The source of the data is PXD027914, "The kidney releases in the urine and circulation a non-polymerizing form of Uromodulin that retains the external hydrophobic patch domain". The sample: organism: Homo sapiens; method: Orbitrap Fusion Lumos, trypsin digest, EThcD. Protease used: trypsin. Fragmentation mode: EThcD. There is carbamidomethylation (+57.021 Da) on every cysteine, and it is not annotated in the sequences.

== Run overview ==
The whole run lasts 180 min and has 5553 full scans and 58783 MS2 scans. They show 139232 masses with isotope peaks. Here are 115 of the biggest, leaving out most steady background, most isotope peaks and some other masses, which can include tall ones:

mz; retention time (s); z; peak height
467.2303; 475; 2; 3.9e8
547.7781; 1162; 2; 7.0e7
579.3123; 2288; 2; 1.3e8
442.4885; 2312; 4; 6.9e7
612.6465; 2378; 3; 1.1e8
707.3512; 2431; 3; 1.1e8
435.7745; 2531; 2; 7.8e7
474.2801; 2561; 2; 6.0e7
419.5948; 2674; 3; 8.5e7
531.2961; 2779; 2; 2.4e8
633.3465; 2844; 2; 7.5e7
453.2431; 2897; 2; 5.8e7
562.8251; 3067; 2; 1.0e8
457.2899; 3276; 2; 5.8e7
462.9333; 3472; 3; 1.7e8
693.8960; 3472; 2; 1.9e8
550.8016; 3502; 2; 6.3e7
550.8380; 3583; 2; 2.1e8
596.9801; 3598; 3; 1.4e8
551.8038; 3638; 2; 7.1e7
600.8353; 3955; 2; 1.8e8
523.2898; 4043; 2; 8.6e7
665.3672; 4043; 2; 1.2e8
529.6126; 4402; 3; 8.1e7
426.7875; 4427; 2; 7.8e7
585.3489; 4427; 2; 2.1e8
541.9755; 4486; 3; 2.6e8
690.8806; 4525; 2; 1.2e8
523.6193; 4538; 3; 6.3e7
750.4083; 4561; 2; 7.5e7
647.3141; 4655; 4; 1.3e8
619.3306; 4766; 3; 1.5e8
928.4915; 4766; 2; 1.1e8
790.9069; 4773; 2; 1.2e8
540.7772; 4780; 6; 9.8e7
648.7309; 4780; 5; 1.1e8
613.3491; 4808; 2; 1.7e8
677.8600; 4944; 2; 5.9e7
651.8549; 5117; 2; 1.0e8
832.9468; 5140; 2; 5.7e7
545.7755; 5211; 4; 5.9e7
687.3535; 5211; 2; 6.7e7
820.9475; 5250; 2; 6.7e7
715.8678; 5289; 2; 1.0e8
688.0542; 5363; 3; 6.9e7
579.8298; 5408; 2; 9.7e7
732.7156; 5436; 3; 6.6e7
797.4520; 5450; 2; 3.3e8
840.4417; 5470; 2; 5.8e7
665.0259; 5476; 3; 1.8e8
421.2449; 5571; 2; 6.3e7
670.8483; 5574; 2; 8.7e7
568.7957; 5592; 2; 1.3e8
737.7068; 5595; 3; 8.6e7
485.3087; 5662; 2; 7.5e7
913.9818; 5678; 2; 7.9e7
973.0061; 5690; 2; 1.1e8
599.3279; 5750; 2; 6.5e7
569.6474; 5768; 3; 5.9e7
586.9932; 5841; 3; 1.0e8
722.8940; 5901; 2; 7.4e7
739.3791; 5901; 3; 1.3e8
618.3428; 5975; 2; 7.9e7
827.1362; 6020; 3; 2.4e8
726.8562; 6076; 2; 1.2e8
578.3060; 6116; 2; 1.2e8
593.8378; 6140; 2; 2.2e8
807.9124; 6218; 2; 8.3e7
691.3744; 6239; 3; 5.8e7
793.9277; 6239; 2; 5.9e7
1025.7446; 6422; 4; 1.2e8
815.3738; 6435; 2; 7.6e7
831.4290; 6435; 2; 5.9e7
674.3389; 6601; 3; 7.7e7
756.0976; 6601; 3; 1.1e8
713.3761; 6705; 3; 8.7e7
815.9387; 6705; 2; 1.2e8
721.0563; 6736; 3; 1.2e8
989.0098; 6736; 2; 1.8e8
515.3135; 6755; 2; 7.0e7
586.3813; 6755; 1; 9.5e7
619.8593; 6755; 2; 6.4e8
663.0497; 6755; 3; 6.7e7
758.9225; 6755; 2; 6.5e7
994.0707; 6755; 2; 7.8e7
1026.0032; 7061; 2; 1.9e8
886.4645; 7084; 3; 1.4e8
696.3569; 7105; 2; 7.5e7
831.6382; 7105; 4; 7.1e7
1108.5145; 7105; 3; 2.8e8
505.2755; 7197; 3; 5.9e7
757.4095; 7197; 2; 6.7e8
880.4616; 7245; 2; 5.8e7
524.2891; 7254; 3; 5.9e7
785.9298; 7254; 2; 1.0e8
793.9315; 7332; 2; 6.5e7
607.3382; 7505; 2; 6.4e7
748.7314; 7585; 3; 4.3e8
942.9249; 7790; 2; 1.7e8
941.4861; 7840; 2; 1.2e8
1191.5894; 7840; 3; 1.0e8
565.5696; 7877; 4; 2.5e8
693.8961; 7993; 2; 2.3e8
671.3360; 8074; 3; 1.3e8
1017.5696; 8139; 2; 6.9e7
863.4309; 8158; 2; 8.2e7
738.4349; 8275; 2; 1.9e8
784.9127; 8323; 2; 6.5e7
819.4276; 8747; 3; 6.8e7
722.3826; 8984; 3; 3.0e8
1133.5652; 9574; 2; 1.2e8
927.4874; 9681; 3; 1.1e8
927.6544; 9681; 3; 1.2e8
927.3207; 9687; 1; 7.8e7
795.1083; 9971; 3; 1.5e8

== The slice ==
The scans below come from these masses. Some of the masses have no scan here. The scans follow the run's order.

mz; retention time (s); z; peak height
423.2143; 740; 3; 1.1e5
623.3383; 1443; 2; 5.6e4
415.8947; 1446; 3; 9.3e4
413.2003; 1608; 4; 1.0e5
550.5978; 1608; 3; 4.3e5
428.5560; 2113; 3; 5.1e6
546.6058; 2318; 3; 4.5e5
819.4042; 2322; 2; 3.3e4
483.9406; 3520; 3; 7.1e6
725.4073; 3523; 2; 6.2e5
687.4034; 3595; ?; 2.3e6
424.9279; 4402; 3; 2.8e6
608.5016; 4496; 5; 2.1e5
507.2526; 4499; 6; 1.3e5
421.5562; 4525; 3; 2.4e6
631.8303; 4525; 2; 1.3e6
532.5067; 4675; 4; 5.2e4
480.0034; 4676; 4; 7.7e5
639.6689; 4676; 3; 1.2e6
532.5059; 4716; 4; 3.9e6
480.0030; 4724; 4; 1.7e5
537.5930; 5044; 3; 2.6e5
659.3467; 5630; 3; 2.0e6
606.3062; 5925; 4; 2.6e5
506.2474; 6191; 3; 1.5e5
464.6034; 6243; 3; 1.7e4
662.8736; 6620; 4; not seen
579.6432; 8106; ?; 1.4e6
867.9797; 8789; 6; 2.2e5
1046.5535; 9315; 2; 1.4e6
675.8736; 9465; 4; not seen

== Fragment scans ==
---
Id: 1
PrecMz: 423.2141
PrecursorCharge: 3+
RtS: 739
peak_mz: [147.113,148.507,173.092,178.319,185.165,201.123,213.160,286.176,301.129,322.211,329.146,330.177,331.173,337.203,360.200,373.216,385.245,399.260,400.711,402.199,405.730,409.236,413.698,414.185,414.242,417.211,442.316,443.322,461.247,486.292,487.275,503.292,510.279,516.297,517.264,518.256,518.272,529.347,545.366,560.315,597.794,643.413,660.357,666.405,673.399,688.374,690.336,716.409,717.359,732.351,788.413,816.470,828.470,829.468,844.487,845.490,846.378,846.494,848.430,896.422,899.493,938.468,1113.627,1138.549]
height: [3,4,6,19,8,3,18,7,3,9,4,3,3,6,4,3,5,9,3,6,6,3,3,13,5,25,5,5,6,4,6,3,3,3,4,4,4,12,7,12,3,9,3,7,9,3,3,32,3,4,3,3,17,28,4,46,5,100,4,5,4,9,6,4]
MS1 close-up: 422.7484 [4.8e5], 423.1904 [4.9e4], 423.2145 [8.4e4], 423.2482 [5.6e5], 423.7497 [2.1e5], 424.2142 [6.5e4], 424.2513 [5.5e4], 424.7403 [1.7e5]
Plausible peptides:
#1 QVQHDLAEAEK | strong
What each peak is: 147.113 (y1); 331.173 (z3); 373.216 (c3); 417.211 (precursor-H2O^3+); 510.279 (c4); 660.357 (y6); 896.422 (z8); 938.468 (c8); 1138.549 (c10)

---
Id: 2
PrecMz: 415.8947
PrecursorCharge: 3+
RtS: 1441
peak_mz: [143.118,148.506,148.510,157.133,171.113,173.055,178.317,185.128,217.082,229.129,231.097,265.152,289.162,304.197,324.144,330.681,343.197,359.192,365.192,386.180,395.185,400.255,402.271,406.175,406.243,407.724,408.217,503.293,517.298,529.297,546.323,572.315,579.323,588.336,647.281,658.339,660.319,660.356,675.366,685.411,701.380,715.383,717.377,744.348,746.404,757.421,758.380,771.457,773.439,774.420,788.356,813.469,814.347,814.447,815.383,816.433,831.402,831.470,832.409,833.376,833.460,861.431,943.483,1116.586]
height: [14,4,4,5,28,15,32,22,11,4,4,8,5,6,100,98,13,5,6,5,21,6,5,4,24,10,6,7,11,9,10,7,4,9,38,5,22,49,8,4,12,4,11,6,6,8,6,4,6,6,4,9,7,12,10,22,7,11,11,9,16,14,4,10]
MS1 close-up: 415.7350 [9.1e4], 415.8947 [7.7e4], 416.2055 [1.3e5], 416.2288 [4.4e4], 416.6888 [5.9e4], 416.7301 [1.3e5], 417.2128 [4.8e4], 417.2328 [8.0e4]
Plausible peptides:
#1 KASLEEADLAAK | very strong
What each peak is: 265.152 (b5^2+); 304.197 (c3); 359.192 (y7^2+); 365.192 (b7^2+); 400.255 (b4); 402.271 (y4); 517.298 (y5); 529.297 (b5); 546.323 (c5); 572.315 (z6); 588.336 (y6); 658.339 (b6); 675.366 (c6); 717.377 (y7); 746.404 (c7); 861.431 (c8); 943.483 (z9); 1116.586 (c11)

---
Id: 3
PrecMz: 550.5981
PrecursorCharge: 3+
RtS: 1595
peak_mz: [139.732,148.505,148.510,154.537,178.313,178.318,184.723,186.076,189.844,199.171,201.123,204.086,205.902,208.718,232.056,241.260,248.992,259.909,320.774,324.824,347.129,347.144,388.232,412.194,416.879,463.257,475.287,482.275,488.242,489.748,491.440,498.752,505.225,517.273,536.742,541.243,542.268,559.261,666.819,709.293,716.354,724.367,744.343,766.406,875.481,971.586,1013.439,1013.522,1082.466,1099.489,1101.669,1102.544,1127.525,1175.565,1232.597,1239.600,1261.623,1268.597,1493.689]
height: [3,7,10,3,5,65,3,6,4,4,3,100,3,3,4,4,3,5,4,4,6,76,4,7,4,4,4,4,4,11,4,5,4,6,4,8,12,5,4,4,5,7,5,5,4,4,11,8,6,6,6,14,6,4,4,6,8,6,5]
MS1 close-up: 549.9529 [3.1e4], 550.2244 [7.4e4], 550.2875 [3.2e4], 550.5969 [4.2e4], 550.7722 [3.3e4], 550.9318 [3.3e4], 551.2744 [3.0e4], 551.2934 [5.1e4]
Plausible peptides:
#1 HAGEFNAGPDIAASHR | strong
What each peak is: 412.194 (c4); 489.748 (z10^2+); 559.261 (c5); 744.343 (c7); 1013.439 (c10); 1239.600 (z12); 1268.597 (c13)

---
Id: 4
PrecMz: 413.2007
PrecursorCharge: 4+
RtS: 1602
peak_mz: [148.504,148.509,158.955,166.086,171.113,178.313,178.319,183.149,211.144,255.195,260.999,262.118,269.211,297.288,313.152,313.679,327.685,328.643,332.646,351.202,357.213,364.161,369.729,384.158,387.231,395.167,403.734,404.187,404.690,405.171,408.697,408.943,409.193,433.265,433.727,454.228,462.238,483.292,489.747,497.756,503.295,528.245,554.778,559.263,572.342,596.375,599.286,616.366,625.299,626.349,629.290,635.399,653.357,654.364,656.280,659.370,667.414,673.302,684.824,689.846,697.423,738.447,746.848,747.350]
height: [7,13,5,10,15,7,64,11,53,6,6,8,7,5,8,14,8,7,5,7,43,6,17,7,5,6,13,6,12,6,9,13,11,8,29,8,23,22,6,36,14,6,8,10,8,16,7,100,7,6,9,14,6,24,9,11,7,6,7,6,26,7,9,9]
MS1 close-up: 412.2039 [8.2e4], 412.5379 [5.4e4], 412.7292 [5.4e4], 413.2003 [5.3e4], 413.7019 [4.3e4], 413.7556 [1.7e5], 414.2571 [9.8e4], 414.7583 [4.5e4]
Plausible peptides:
#1 HAGEFNAGPDIAASHR | very strong
What each peak is: 327.685 (y6^2+); 328.643 (b6^2+); 364.161 (b7^2+); 384.158 (b8-NH3^2+); 395.167 (b4); 408.697 (precursor-H2O^4+); 408.943 (precursor-NH3^4+); 409.193 (precursor-NH3^4+ isotope); 433.727 (y8^2+); 454.228 (z4); 462.238 (y9^2+); 489.747 (z10^2+); 497.756 (y10^2+); 554.778 (y11^2+); 559.263 (c5); 599.286 (c12^2+); 654.364 (y6); 656.280 (b6); 673.302 (c6); 684.824 (z13^2+); 746.848 (c15^2+); 747.350 (c15^2+ isotope)

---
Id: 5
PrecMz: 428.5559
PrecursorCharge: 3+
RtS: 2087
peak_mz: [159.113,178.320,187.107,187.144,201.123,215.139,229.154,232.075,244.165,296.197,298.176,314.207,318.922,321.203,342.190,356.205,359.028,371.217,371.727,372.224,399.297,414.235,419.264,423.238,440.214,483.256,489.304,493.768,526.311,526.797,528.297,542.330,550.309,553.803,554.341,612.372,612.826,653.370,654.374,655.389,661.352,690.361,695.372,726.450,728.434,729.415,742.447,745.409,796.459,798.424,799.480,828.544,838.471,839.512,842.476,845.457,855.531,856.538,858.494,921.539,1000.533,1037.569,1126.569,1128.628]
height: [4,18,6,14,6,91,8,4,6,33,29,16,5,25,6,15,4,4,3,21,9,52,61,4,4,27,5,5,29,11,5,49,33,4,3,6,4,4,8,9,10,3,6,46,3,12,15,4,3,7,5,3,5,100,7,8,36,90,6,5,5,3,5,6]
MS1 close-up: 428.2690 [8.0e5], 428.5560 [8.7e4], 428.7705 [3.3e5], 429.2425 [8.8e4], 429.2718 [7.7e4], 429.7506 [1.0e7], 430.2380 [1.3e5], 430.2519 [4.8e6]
Plausible peptides:
#1 ACDLIVVGSHGR | strong
What each peak is: 232.075 (b2); 440.214 (z4); 526.797 (y10^2+); 695.372 (z7); 845.457 (c8); 921.539 (z9); 1037.569 (z10+H); 1126.569 (c11)

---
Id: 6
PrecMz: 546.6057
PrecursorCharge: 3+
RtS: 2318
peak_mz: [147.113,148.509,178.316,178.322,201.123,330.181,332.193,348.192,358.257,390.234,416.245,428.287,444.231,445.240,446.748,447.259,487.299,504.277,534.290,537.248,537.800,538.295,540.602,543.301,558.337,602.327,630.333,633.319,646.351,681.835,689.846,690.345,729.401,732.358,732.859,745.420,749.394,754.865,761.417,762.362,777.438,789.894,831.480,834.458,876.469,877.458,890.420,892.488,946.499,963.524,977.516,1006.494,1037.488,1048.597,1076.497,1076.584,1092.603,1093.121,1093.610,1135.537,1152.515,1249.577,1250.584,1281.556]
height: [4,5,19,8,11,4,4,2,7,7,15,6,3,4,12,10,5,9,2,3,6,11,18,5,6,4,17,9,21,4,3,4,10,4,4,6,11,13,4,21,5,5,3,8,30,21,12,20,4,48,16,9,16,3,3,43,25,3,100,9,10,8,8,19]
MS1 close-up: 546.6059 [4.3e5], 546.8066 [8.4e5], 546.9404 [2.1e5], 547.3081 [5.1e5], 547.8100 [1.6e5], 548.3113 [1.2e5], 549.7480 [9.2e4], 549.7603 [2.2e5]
Plausible peptides:
#1 TGTLNEEQFDEKVK | very strong
What each peak is: 147.113 (y1); 358.257 (z3); 390.234 (c4); 487.299 (z4); 504.277 (c5); 540.602 (precursor-H2O^3+); 602.327 (z5); 633.319 (c6); 681.835 (z11^2+); 689.846 (y11^2+); 690.345 (y11^2+ isotope); 732.358 (z12^2+); 732.859 (z12^2+ isotope); 749.394 (z6); 754.865 (c13^2+); 762.362 (c7); 877.458 (z7); 890.420 (c8); 1006.494 (z8); 1037.488 (c9); 1135.537 (z9); 1152.515 (c10); 1249.577 (z10); 1250.584 (z10+H); 1281.556 (c11)
Probably co-isolated: VTFVSVQGQK/2 at m/z 546.81, with 201.123 (b2); 332.193 (y3); 348.192 (b3); 447.259 (b4); 534.290 (b5); 646.351 (y6); 745.420 (y7); 761.417 (b7); 892.488 (y8); 946.499 (b9)

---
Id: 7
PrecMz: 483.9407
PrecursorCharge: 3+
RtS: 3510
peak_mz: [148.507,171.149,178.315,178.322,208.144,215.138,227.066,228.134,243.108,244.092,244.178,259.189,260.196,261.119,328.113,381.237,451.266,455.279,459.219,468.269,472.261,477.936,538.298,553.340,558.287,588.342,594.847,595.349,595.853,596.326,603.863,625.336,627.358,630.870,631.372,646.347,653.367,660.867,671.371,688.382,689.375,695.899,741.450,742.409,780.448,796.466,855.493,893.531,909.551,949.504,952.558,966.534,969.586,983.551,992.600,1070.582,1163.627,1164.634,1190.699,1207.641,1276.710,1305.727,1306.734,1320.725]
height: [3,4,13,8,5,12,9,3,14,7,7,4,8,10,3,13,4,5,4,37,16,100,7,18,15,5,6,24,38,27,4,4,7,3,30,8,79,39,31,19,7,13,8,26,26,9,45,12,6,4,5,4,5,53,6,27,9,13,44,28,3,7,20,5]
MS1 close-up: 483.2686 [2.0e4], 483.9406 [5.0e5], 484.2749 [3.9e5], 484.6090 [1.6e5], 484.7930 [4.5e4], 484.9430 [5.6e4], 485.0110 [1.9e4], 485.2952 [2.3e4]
Plausible peptides:
#1 QDTPVLALQSHIK | very strong
What each peak is: 227.066 (b2-NH3); 244.092 (b2); 244.178 (z2); 260.196 (y2); 261.119 (c2); 328.113 (b3-NH3); 381.237 (z3); 455.279 (y8^2+); 459.219 (c4); 468.269 (z4); 477.936 (precursor-H2O^3+); 553.340 (y10^2+); 558.287 (c5); 595.349 (y11-NH3^2+); 595.853 (z11^2+); 596.326 (z5); 603.863 (y11^2+); 653.367 (z12^2+); 660.867 (c12^2+); 671.371 (c6); 742.409 (c7); 780.448 (z7); 796.466 (y7); 855.493 (c8); 893.531 (z8); 909.551 (y8); 949.504 (b9-NH3); 983.551 (c9); 992.600 (z9); 1070.582 (c10); 1190.699 (z11); 1207.641 (c11); 1305.727 (z12); 1306.734 (z12+H); 1320.725 (c12)

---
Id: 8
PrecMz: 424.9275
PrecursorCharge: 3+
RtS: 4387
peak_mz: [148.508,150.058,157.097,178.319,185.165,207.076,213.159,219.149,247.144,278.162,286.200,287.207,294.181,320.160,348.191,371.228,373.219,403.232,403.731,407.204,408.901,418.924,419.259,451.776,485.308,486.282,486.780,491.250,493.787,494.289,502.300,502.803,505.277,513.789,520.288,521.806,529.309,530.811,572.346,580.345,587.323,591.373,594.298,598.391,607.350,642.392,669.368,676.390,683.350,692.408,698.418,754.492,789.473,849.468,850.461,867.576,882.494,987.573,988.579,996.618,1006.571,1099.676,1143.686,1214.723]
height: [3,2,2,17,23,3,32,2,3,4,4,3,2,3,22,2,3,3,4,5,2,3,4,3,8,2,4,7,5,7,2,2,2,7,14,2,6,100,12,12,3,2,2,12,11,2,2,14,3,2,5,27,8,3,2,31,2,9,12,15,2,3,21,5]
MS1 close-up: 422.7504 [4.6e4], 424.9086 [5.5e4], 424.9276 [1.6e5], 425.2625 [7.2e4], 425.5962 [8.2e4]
Plausible peptides:
#1 LVGTPIRIEFK | very strong
What each peak is: 157.097 (internal VG); 185.165 (a2); 213.159 (b2); 278.162 (z2); 286.200 (c3-H); 287.207 (c3); 294.181 (y2); 371.228 (b4); 407.204 (z3); 418.924 (precursor-H2O^3+); 451.776 (y7^2+); 485.308 (c5); 493.787 (y8-NH3^2+); 494.289 (z8^2+); 502.300 (y8^2+); 502.803 (y8^2+ isotope); 520.288 (z4); 521.806 (y9-H2O^2+); 530.811 (y9^2+); 572.346 (c10^2+); 580.345 (y10^2+); 598.391 (c6); 676.390 (z5); 692.408 (y5); 754.492 (c7); 789.473 (z6); 867.576 (c8); 987.573 (z8); 988.579 (z8+H); 996.618 (c9); 1143.686 (c10)

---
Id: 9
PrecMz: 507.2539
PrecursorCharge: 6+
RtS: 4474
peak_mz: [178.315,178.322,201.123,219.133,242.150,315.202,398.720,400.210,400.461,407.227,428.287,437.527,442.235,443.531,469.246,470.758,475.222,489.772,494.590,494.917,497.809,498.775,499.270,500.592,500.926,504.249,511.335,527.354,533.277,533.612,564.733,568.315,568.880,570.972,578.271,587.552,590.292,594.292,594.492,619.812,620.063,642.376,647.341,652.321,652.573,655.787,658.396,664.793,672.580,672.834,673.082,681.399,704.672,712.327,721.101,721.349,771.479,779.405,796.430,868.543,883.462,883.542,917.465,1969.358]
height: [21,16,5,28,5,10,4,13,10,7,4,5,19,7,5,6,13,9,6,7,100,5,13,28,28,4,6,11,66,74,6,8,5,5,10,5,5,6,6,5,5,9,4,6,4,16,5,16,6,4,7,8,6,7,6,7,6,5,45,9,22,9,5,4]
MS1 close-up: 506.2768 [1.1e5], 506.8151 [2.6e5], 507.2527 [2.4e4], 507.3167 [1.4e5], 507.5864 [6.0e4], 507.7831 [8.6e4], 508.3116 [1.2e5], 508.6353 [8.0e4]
Plausible peptides:
#1 SITDMEHGEQISIPGRDIDEPVLHHGR | strong
What each peak is: 201.123 (b2); 500.926 (y13^3+); 504.249 (precursor-H2O^6+); 533.277 (y14^3+); 533.612 (y14^3+ isotope); 564.733 (b10^2+); 570.972 (y15^3+); 590.292 (c16^3+); 655.787 (b12-H2O^2+); 664.793 (b12^2+); 704.672 (c19^3+); 712.327 (b13-H2O^2+)
Probably co-isolated: QLIMVIAPK/2 at m/z 506.82, with 242.150 (b2); 315.202 (y3); 428.287 (y4); 527.354 (y5); 658.396 (y6); 771.479 (y7)

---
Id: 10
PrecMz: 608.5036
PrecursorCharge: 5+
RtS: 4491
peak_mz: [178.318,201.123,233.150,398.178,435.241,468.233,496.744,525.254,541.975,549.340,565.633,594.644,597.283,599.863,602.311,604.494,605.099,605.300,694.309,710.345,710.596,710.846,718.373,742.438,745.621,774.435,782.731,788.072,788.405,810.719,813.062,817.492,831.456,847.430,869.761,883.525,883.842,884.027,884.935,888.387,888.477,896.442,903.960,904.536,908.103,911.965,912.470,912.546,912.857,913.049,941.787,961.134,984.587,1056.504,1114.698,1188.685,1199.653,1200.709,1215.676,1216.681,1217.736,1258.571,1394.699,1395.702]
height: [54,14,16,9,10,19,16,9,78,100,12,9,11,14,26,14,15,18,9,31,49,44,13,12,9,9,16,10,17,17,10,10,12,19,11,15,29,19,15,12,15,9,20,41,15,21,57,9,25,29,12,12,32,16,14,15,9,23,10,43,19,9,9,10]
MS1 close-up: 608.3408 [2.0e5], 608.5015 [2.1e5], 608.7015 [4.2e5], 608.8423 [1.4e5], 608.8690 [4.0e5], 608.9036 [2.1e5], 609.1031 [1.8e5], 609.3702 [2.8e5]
Plausible peptides:
#1 SITDMEHGEQISIPGRDIDEPVLHHGR | strong
What each peak is: 201.123 (b2); 565.633 (z15^3+); 594.644 (z16^3+); 602.311 (y5-NH3); 605.099 (precursor-NH3^5+); 605.300 (precursor-NH3^5+ isotope); 694.309 (c6); 782.731 (z21^3+); 788.072 (y21^3+); 788.405 (y21^3+ isotope); 813.062 (c22^3+); 884.935 (c16^2+); 888.387 (c8); 896.442 (c24^3+); 961.134 (c26^3+); 1056.504 (c19^2+); 1258.571 (c11)

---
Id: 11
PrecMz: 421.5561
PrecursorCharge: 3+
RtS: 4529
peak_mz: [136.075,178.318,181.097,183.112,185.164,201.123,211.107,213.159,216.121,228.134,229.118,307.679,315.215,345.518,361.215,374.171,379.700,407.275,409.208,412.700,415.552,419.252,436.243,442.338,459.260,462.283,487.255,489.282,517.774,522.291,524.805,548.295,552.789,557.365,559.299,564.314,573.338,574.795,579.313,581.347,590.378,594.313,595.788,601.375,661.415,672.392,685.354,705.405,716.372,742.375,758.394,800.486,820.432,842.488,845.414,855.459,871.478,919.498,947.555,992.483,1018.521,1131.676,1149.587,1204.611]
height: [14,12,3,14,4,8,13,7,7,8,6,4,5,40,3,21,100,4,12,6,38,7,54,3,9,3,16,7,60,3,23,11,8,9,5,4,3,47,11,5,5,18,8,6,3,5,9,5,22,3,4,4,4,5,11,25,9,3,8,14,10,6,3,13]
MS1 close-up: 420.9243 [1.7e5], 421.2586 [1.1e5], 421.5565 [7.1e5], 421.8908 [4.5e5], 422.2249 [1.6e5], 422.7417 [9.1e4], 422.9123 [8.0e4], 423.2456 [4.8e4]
Plausible peptides:
#1 EVYLGHEFRL | very strong
What each peak is: 136.075 (Imm-Y); 201.123 (a2); 211.107 (b2-H2O); 229.118 (b2); 345.518 (y8^3+); 374.171 (b3-H2O); 379.700 (y6^2+); 409.208 (c3); 415.552 (precursor-H2O^3+); 419.252 (z3); 436.243 (y7^2+); 487.255 (b4-H2O); 517.774 (y8^2+); 522.291 (c4); 548.295 (z4); 559.299 (z9^2+); 564.314 (y4); 574.795 (c9^2+); 579.313 (c5); 685.354 (z5); 716.372 (c6); 742.375 (z6); 758.394 (y6); 845.414 (c7); 855.459 (z7); 871.478 (y7); 992.483 (c8); 1018.521 (z8)

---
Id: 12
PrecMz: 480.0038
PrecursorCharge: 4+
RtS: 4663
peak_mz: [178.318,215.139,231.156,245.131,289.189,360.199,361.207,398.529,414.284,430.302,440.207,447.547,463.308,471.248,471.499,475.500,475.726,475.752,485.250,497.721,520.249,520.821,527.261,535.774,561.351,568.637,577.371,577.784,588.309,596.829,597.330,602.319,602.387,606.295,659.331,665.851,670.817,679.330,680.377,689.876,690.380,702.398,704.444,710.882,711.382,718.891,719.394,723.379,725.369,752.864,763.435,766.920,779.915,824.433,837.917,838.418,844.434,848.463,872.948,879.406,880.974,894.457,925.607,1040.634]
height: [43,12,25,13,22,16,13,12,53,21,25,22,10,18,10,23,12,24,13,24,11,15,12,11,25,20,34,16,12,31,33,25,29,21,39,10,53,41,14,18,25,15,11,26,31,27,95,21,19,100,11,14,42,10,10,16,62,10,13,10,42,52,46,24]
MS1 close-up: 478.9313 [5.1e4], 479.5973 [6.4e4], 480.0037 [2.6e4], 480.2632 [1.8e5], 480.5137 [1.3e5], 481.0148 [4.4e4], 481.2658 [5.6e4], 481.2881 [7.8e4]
Plausible peptides:
#1 RGEEVHMLTTGEFAVLK | very strong
What each peak is: 215.139 (internal LT); 231.156 (c2); 245.131 (internal ML); 289.189 (y5^2+); 360.199 (c3); 414.284 (z4); 430.302 (y4); 447.547 (b12^3+); 475.500 (precursor-H2O^4+); 475.752 (precursor-H2O^4+ isotope); 485.250 (c8^2+); 520.249 (b14^3+); 527.261 (b9^2+); 535.774 (c9^2+); 561.351 (z5); 577.371 (y5); 577.784 (b10^2+); 588.309 (c5); 606.295 (b11^2+); 665.851 (z12^2+); 670.817 (b12^2+); 679.330 (c12^2+); 725.369 (c6); 752.864 (c13^2+); 763.435 (y7); 837.917 (c15^2+); 838.418 (c15^2+ isotope); 844.434 (z15^2+); 848.463 (z8); 894.457 (c16^2+)

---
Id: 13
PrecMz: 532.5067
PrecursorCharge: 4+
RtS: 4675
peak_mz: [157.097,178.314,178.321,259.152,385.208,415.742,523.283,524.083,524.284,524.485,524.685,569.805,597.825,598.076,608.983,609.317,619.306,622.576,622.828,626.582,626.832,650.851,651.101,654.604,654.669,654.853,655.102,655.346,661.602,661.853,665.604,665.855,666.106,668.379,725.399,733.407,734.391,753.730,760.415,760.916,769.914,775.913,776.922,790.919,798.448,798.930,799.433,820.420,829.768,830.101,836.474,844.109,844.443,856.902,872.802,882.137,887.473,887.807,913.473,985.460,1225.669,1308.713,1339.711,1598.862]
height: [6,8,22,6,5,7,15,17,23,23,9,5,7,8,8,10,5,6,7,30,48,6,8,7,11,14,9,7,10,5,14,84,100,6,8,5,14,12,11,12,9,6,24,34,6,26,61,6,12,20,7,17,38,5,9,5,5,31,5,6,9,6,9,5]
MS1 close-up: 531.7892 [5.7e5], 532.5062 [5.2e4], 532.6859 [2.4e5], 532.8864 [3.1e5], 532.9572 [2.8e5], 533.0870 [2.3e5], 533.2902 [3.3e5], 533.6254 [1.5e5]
Plausible peptides:
#1 RQDHPDVPFQLFDNGGER | weak
What each peak is: 619.306 (c10^2+); 985.460 (c17^2+)

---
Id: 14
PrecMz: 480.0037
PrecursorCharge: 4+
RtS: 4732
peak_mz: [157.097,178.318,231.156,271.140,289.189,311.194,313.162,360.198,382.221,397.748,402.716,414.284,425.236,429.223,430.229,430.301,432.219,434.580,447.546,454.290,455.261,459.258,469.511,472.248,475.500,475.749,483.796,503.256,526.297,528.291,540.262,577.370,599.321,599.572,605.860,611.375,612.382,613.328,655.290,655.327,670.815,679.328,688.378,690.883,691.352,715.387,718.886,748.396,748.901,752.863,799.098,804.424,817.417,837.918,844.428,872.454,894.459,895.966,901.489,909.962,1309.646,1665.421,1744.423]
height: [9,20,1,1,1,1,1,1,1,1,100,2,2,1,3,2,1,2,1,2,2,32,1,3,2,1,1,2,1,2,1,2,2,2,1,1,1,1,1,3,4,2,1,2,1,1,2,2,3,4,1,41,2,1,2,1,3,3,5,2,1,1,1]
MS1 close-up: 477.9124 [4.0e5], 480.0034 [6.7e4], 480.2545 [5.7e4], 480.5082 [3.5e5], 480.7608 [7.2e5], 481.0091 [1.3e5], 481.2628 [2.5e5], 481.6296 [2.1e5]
The same precursor as scan 12. Recurring here: scan 12's c13^2+, c15^2+, c16^2+, y4, y5, y5^2+, z4 and z15^2+.
Plausible peptides:
#1 RGEEVHMLTTGEFAVLK | strong
What each peak is: 231.156 (c2); 289.189 (y5^2+); 360.198 (c3); 382.221 (y7^2+); 414.284 (z4); 430.301 (y4); 447.546 (b12^3+); 475.500 (precursor-H2O^4+); 475.749 (precursor-NH3^4+); 577.370 (y5); 670.815 (b12^2+); 679.328 (c12^2+); 715.387 (z13^2+); 752.863 (c13^2+); 837.918 (c15^2+); 844.428 (z15^2+); 894.459 (c16^2+)

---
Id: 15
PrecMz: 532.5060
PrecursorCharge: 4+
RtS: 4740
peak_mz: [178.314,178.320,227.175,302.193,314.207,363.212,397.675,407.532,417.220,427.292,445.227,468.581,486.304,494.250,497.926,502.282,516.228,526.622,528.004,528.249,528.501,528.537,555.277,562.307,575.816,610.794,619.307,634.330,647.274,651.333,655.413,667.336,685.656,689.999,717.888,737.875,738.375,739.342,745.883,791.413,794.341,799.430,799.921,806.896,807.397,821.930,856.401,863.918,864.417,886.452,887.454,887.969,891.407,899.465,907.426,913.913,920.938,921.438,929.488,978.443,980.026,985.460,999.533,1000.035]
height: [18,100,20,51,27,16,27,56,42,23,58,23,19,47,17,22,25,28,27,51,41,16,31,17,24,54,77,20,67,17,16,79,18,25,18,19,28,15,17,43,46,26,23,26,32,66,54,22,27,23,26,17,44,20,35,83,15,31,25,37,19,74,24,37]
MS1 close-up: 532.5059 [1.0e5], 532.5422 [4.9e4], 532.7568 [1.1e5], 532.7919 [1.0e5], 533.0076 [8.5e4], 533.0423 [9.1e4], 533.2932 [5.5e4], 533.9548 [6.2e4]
Plausible peptides:
#1 RQDHPDVPFQLFDNGGER | very strong
What each peak is: 302.193 (c2); 397.675 (y7^2+); 407.532 (b10^3+); 417.220 (c3); 445.227 (b11^3+); 494.250 (b12^3+); 516.228 (z5); 528.004 (precursor-H2O^4+); 528.249 (precursor-NH3^4+); 528.501 (precursor-NH3^4+ isotope); 555.277 (c9^2+); 610.794 (b10^2+); 619.307 (c10^2+); 647.274 (y6); 651.333 (c5); 667.336 (b11^2+); 739.342 (z13^2+); 794.341 (y7); 806.896 (c13^2+); 807.397 (c13^2+ isotope); 856.401 (z15^2+); 863.918 (c14^2+); 864.417 (y15^2+); 891.407 (z8); 907.426 (y8); 913.913 (z16^2+); 920.938 (c16^2+); 921.438 (c16^2+ isotope); 985.460 (c17^2+)

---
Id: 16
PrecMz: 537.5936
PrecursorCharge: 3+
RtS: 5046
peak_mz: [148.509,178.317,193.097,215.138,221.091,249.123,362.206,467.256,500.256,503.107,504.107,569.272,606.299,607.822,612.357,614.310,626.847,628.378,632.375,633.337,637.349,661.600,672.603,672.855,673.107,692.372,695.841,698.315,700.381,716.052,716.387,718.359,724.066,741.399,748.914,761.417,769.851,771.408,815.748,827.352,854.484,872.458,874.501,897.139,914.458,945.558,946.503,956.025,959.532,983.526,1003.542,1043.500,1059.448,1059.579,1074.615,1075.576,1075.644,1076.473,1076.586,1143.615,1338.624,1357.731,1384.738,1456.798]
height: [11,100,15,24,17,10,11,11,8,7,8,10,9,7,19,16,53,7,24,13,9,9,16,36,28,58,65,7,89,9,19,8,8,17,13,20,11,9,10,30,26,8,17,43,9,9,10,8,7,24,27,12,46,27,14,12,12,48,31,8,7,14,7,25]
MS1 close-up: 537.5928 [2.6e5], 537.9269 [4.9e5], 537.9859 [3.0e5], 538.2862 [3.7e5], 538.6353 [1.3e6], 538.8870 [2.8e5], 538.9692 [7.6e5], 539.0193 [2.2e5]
Plausible peptides:
#1 GYYDLATLEAMHAR | strong
What each peak is: 193.097 (a2); 221.091 (b2); 500.256 (y9^2+); 569.272 (z5); 606.299 (z11^2+); 614.310 (y11^2+); 695.841 (y12^2+); 698.315 (z6); 914.458 (c8); 1043.500 (c9)

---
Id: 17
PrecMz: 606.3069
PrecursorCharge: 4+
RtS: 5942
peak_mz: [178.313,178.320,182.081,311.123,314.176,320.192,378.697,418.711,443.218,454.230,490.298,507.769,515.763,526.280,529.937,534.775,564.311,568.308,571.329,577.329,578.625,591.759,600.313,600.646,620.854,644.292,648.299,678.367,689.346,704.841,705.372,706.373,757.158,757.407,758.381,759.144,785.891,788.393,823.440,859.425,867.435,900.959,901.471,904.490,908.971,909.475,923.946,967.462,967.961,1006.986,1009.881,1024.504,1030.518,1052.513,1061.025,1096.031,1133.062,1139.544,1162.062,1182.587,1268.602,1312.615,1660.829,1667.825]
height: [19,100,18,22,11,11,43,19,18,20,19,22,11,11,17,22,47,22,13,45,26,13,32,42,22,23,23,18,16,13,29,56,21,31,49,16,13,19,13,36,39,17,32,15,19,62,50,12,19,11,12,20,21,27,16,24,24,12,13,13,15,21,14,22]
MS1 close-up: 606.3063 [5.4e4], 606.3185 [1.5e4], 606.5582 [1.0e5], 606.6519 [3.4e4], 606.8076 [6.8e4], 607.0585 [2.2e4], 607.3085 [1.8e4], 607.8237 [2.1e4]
Plausible peptides:
#1 KSSGLSEFACDLLLEENTRPR | very strong
What each peak is: 314.176 (z5^2+); 320.192 (c3); 378.697 (z6^2+); 418.711 (b8^2+); 443.218 (z7^2+); 454.230 (b9^2+); 490.298 (c5); 507.769 (y8^2+); 564.311 (y9^2+); 577.329 (c6); 578.625 (y14^3+); 591.759 (b11^2+); 620.854 (y10^2+); 648.299 (b12^2+); 678.367 (y11^2+); 689.346 (b7); 704.841 (b13^2+); 706.373 (c7); 758.381 (y12^2+); 785.891 (z13^2+); 859.425 (z14^2+); 867.435 (y14^2+); 923.946 (z15^2+); 967.462 (z16^2+); 967.961 (z16^2+ isotope); 1052.513 (z18^2+); 1096.031 (z19^2+); 1133.062 (c20^2+); 1139.544 (z20^2+); 1312.615 (c12); 1667.825 (c15)

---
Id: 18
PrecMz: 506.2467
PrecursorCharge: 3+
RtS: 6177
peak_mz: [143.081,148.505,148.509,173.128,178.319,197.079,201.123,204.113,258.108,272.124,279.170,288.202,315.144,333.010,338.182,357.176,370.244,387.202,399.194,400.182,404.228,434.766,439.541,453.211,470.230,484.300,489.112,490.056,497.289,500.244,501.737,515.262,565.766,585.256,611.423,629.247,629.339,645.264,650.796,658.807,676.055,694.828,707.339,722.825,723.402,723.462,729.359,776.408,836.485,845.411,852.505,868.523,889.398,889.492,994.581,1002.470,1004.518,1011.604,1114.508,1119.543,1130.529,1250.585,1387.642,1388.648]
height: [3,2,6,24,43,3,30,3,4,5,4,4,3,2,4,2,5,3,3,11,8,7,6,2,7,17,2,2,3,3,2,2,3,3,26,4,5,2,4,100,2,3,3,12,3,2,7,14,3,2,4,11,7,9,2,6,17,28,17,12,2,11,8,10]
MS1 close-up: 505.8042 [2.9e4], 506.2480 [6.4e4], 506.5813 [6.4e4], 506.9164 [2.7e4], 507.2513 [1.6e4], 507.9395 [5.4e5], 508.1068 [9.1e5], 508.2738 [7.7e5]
Plausible peptides:
#1 SIWQPFLDDMHK | very strong
What each peak is: 173.128 (a2); 201.123 (b2); 315.144 (internal WQ); 387.202 (b3); 399.194 (z3); 404.228 (c3); 439.541 (y10^3+); 453.211 (y7^2+); 500.244 (precursor-H2O^3+); 501.737 (y8^2+); 515.262 (b4); 565.766 (y9^2+); 629.247 (z5); 629.339 (c5); 645.264 (y5); 650.796 (z10^2+); 658.807 (y10^2+); 707.339 (z11^2+); 776.408 (c6); 889.398 (z7); 889.492 (c7); 1002.470 (y8); 1004.518 (c8); 1114.508 (z9); 1119.543 (c9); 1130.529 (y9); 1250.585 (c10); 1387.642 (c11); 1388.648 (c11 isotope)

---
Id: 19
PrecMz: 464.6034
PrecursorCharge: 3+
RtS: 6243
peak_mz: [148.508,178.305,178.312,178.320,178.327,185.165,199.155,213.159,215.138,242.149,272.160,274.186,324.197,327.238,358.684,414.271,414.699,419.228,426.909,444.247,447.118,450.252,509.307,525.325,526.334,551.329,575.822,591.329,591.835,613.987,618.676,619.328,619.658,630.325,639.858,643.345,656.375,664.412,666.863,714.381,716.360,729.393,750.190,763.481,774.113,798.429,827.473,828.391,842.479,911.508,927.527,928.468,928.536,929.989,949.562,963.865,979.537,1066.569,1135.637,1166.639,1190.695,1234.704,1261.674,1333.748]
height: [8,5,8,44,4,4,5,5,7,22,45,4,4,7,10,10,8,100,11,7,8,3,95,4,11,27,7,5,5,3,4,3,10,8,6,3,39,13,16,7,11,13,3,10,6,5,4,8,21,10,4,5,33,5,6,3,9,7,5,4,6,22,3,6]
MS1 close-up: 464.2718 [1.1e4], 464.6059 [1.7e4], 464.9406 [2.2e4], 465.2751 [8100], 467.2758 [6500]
Plausible peptides:
#1 LPVSHLVWWVR | very strong
What each peak is: 274.186 (y2); 324.197 (b6^2+); 327.238 (c3); 414.271 (c4); 426.909 (y10^3+); 444.247 (z3); 551.329 (c5); 591.329 (y9^2+); 591.835 (y9^2+ isotope); 630.325 (z4); 639.858 (y10^2+); 664.412 (c6); 729.393 (z5); 763.481 (c7); 842.479 (z6); 949.562 (c8); 979.537 (z7); 1066.569 (z8); 1135.637 (c9); 1166.639 (z9+H); 1234.704 (c10); 1261.674 (y10-NH3)

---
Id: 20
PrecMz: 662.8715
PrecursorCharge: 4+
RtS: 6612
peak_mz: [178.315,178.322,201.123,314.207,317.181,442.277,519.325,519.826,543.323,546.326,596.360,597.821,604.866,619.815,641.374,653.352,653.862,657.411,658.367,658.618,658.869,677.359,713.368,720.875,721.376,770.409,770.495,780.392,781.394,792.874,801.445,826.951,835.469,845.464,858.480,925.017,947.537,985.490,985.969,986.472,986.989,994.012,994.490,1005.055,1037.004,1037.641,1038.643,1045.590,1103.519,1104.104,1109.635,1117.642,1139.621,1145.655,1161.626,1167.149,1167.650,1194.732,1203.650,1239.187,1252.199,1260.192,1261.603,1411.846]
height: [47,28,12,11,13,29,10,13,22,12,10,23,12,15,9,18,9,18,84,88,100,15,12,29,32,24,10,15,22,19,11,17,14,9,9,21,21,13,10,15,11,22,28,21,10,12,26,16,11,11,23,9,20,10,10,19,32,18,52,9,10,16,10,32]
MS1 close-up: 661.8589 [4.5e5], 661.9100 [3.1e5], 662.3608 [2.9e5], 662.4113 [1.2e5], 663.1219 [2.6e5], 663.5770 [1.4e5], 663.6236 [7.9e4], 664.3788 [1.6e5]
Plausible peptides:
#1 EAVDKLQVILVSVDPNRDTPAQLK | very strong
What each peak is: 317.181 (c3); 546.326 (b10-H2O^2+); 604.866 (b11^2+); 619.815 (z11^2+); 641.374 (z6); 658.367 (precursor-H2O^4+); 658.618 (precursor-NH3^4+); 658.869 (precursor-NH3^4+ isotope); 677.359 (y12^2+); 720.875 (y13^2+); 721.376 (y13^2+ isotope); 770.409 (y14^2+); 801.445 (c7); 826.951 (y15^2+); 925.017 (z17^2+); 947.537 (c17^2+); 1005.055 (c18^2+); 1045.590 (z19^2+); 1104.104 (c20^2+); 1117.642 (y20^2+); 1139.621 (y10); 1167.149 (z21^2+); 1167.650 (z21^2+ isotope); 1203.650 (c22^2+); 1252.199 (z23^2+); 1411.846 (c13)

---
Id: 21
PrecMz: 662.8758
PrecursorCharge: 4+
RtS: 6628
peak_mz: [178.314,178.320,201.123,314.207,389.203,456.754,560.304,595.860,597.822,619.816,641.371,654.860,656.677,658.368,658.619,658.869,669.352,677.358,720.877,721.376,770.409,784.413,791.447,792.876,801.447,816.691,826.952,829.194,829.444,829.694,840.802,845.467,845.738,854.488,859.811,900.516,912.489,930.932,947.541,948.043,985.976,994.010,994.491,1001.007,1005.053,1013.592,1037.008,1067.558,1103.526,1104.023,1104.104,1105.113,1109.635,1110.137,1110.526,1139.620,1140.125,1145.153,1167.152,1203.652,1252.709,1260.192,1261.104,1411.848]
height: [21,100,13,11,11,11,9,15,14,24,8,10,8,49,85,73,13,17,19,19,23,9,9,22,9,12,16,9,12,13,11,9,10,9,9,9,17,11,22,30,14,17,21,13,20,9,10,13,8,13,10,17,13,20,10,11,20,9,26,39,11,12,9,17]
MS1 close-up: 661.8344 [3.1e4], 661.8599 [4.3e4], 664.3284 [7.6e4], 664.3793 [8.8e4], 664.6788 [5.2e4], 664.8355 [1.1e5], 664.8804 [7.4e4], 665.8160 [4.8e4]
The same precursor as scan 20 and at about the same time. The peaks in common include that scan's y10, y12^2+, y13^2+, y14^2+, y15^2+, z6, z11^2+ and z21^2+.
Plausible peptides:
#1 EAVDKLQVILVSVDPNRDTPAQLK | strong
What each peak is: 456.754 (z8^2+); 560.304 (c5); 595.860 (b11-H2O^2+); 619.816 (z11^2+); 641.371 (z6); 658.368 (precursor-H2O^4+); 658.619 (precursor-NH3^4+); 658.869 (precursor-NH3^4+ isotope); 669.352 (z12^2+); 677.358 (y12^2+); 720.877 (y13^2+); 721.376 (y13^2+ isotope); 770.409 (y14^2+); 784.413 (b7); 801.447 (c7); 826.952 (y15^2+); 900.516 (c8); 947.541 (c17^2+); 948.043 (c17^2+ isotope); 1005.053 (c18^2+); 1013.592 (c9); 1104.104 (c20^2+); 1139.620 (y10); 1167.152 (z21^2+); 1203.652 (c22^2+); 1411.848 (c13)

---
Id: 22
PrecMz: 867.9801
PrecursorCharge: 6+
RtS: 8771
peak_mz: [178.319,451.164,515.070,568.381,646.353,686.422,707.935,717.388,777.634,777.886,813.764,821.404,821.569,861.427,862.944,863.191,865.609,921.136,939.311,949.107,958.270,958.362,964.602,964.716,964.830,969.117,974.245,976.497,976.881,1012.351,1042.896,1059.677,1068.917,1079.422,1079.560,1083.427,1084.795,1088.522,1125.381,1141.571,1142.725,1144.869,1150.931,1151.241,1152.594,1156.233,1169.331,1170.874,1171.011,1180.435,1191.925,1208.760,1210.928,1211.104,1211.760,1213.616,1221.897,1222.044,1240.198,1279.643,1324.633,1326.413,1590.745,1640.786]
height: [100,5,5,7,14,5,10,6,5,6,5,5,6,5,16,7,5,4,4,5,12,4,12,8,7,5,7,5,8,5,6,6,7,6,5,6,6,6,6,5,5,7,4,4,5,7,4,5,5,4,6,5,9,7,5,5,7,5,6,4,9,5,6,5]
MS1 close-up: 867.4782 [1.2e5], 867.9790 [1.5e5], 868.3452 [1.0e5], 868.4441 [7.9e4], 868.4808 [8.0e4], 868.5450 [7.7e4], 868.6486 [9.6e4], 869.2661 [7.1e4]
Plausible peptides: none found

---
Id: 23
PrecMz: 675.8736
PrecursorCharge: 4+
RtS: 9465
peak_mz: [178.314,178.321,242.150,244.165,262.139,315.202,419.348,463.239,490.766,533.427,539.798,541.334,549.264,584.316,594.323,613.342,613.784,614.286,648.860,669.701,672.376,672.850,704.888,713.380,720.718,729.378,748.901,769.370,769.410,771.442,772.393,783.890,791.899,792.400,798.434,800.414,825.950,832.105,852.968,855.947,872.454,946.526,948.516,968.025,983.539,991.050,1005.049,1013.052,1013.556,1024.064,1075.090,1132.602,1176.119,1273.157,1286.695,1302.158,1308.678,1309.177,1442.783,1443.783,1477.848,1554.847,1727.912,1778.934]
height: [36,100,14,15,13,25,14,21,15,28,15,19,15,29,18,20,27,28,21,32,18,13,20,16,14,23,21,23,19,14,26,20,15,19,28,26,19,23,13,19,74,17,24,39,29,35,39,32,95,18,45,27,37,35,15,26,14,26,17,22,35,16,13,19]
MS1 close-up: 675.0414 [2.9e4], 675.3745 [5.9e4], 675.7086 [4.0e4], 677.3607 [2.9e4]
Plausible peptides:
#1 ALAHDGPVLVDVVTATQELVMPPSIK | strong
What each peak is: 541.334 (y5); 594.323 (b12^2+); 648.860 (y12-NH3^2+); 672.376 (y6); 748.901 (y14-NH3^2+); 771.442 (y7); 798.434 (y15-NH3^2+); 852.968 (c17^2+); 855.947 (y16-NH3^2+); 1013.556 (y9); 1286.695 (b13); 1727.912 (y16)

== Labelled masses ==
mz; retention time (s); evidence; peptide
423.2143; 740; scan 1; QVQHDLAEAEK
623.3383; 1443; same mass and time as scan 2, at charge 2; KASLEEADLAAK
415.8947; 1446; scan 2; KASLEEADLAAK
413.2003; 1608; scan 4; HAGEFNAGPDIAASHR
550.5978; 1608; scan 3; HAGEFNAGPDIAASHR
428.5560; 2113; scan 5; ACDLIVVGSHGR
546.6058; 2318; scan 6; TGTLNEEQFDEKVK
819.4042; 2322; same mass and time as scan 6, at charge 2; TGTLNEEQFDEKVK
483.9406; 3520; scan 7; QDTPVLALQSHIK
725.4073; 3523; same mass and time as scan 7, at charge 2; QDTPVLALQSHIK
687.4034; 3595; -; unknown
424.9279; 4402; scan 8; LVGTPIRIEFK
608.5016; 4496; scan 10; SITDMEHGEQISIPGRDIDEPVLHHGR
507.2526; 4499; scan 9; SITDMEHGEQISIPGRDIDEPVLHHGR
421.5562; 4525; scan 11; EVYLGHEFRL
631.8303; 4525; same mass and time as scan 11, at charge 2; EVYLGHEFRL
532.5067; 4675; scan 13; RQDHPDVPFQLFDNGGER (uncertain)
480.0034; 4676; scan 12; RGEEVHMLTTGEFAVLK
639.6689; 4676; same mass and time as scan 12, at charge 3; RGEEVHMLTTGEFAVLK
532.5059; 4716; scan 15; RQDHPDVPFQLFDNGGER
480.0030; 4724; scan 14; RGEEVHMLTTGEFAVLK
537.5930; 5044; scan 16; GYYDLATLEAMHAR
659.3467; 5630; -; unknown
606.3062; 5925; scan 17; KSSGLSEFACDLLLEENTRPR
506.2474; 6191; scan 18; SIWQPFLDDMHK
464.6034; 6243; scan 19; LPVSHLVWWVR
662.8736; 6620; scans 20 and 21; EAVDKLQVILVSVDPNRDTPAQLK
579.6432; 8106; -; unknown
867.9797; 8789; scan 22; unknown
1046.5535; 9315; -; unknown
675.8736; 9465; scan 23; ALAHDGPVLVDVVTATQELVMPPSIK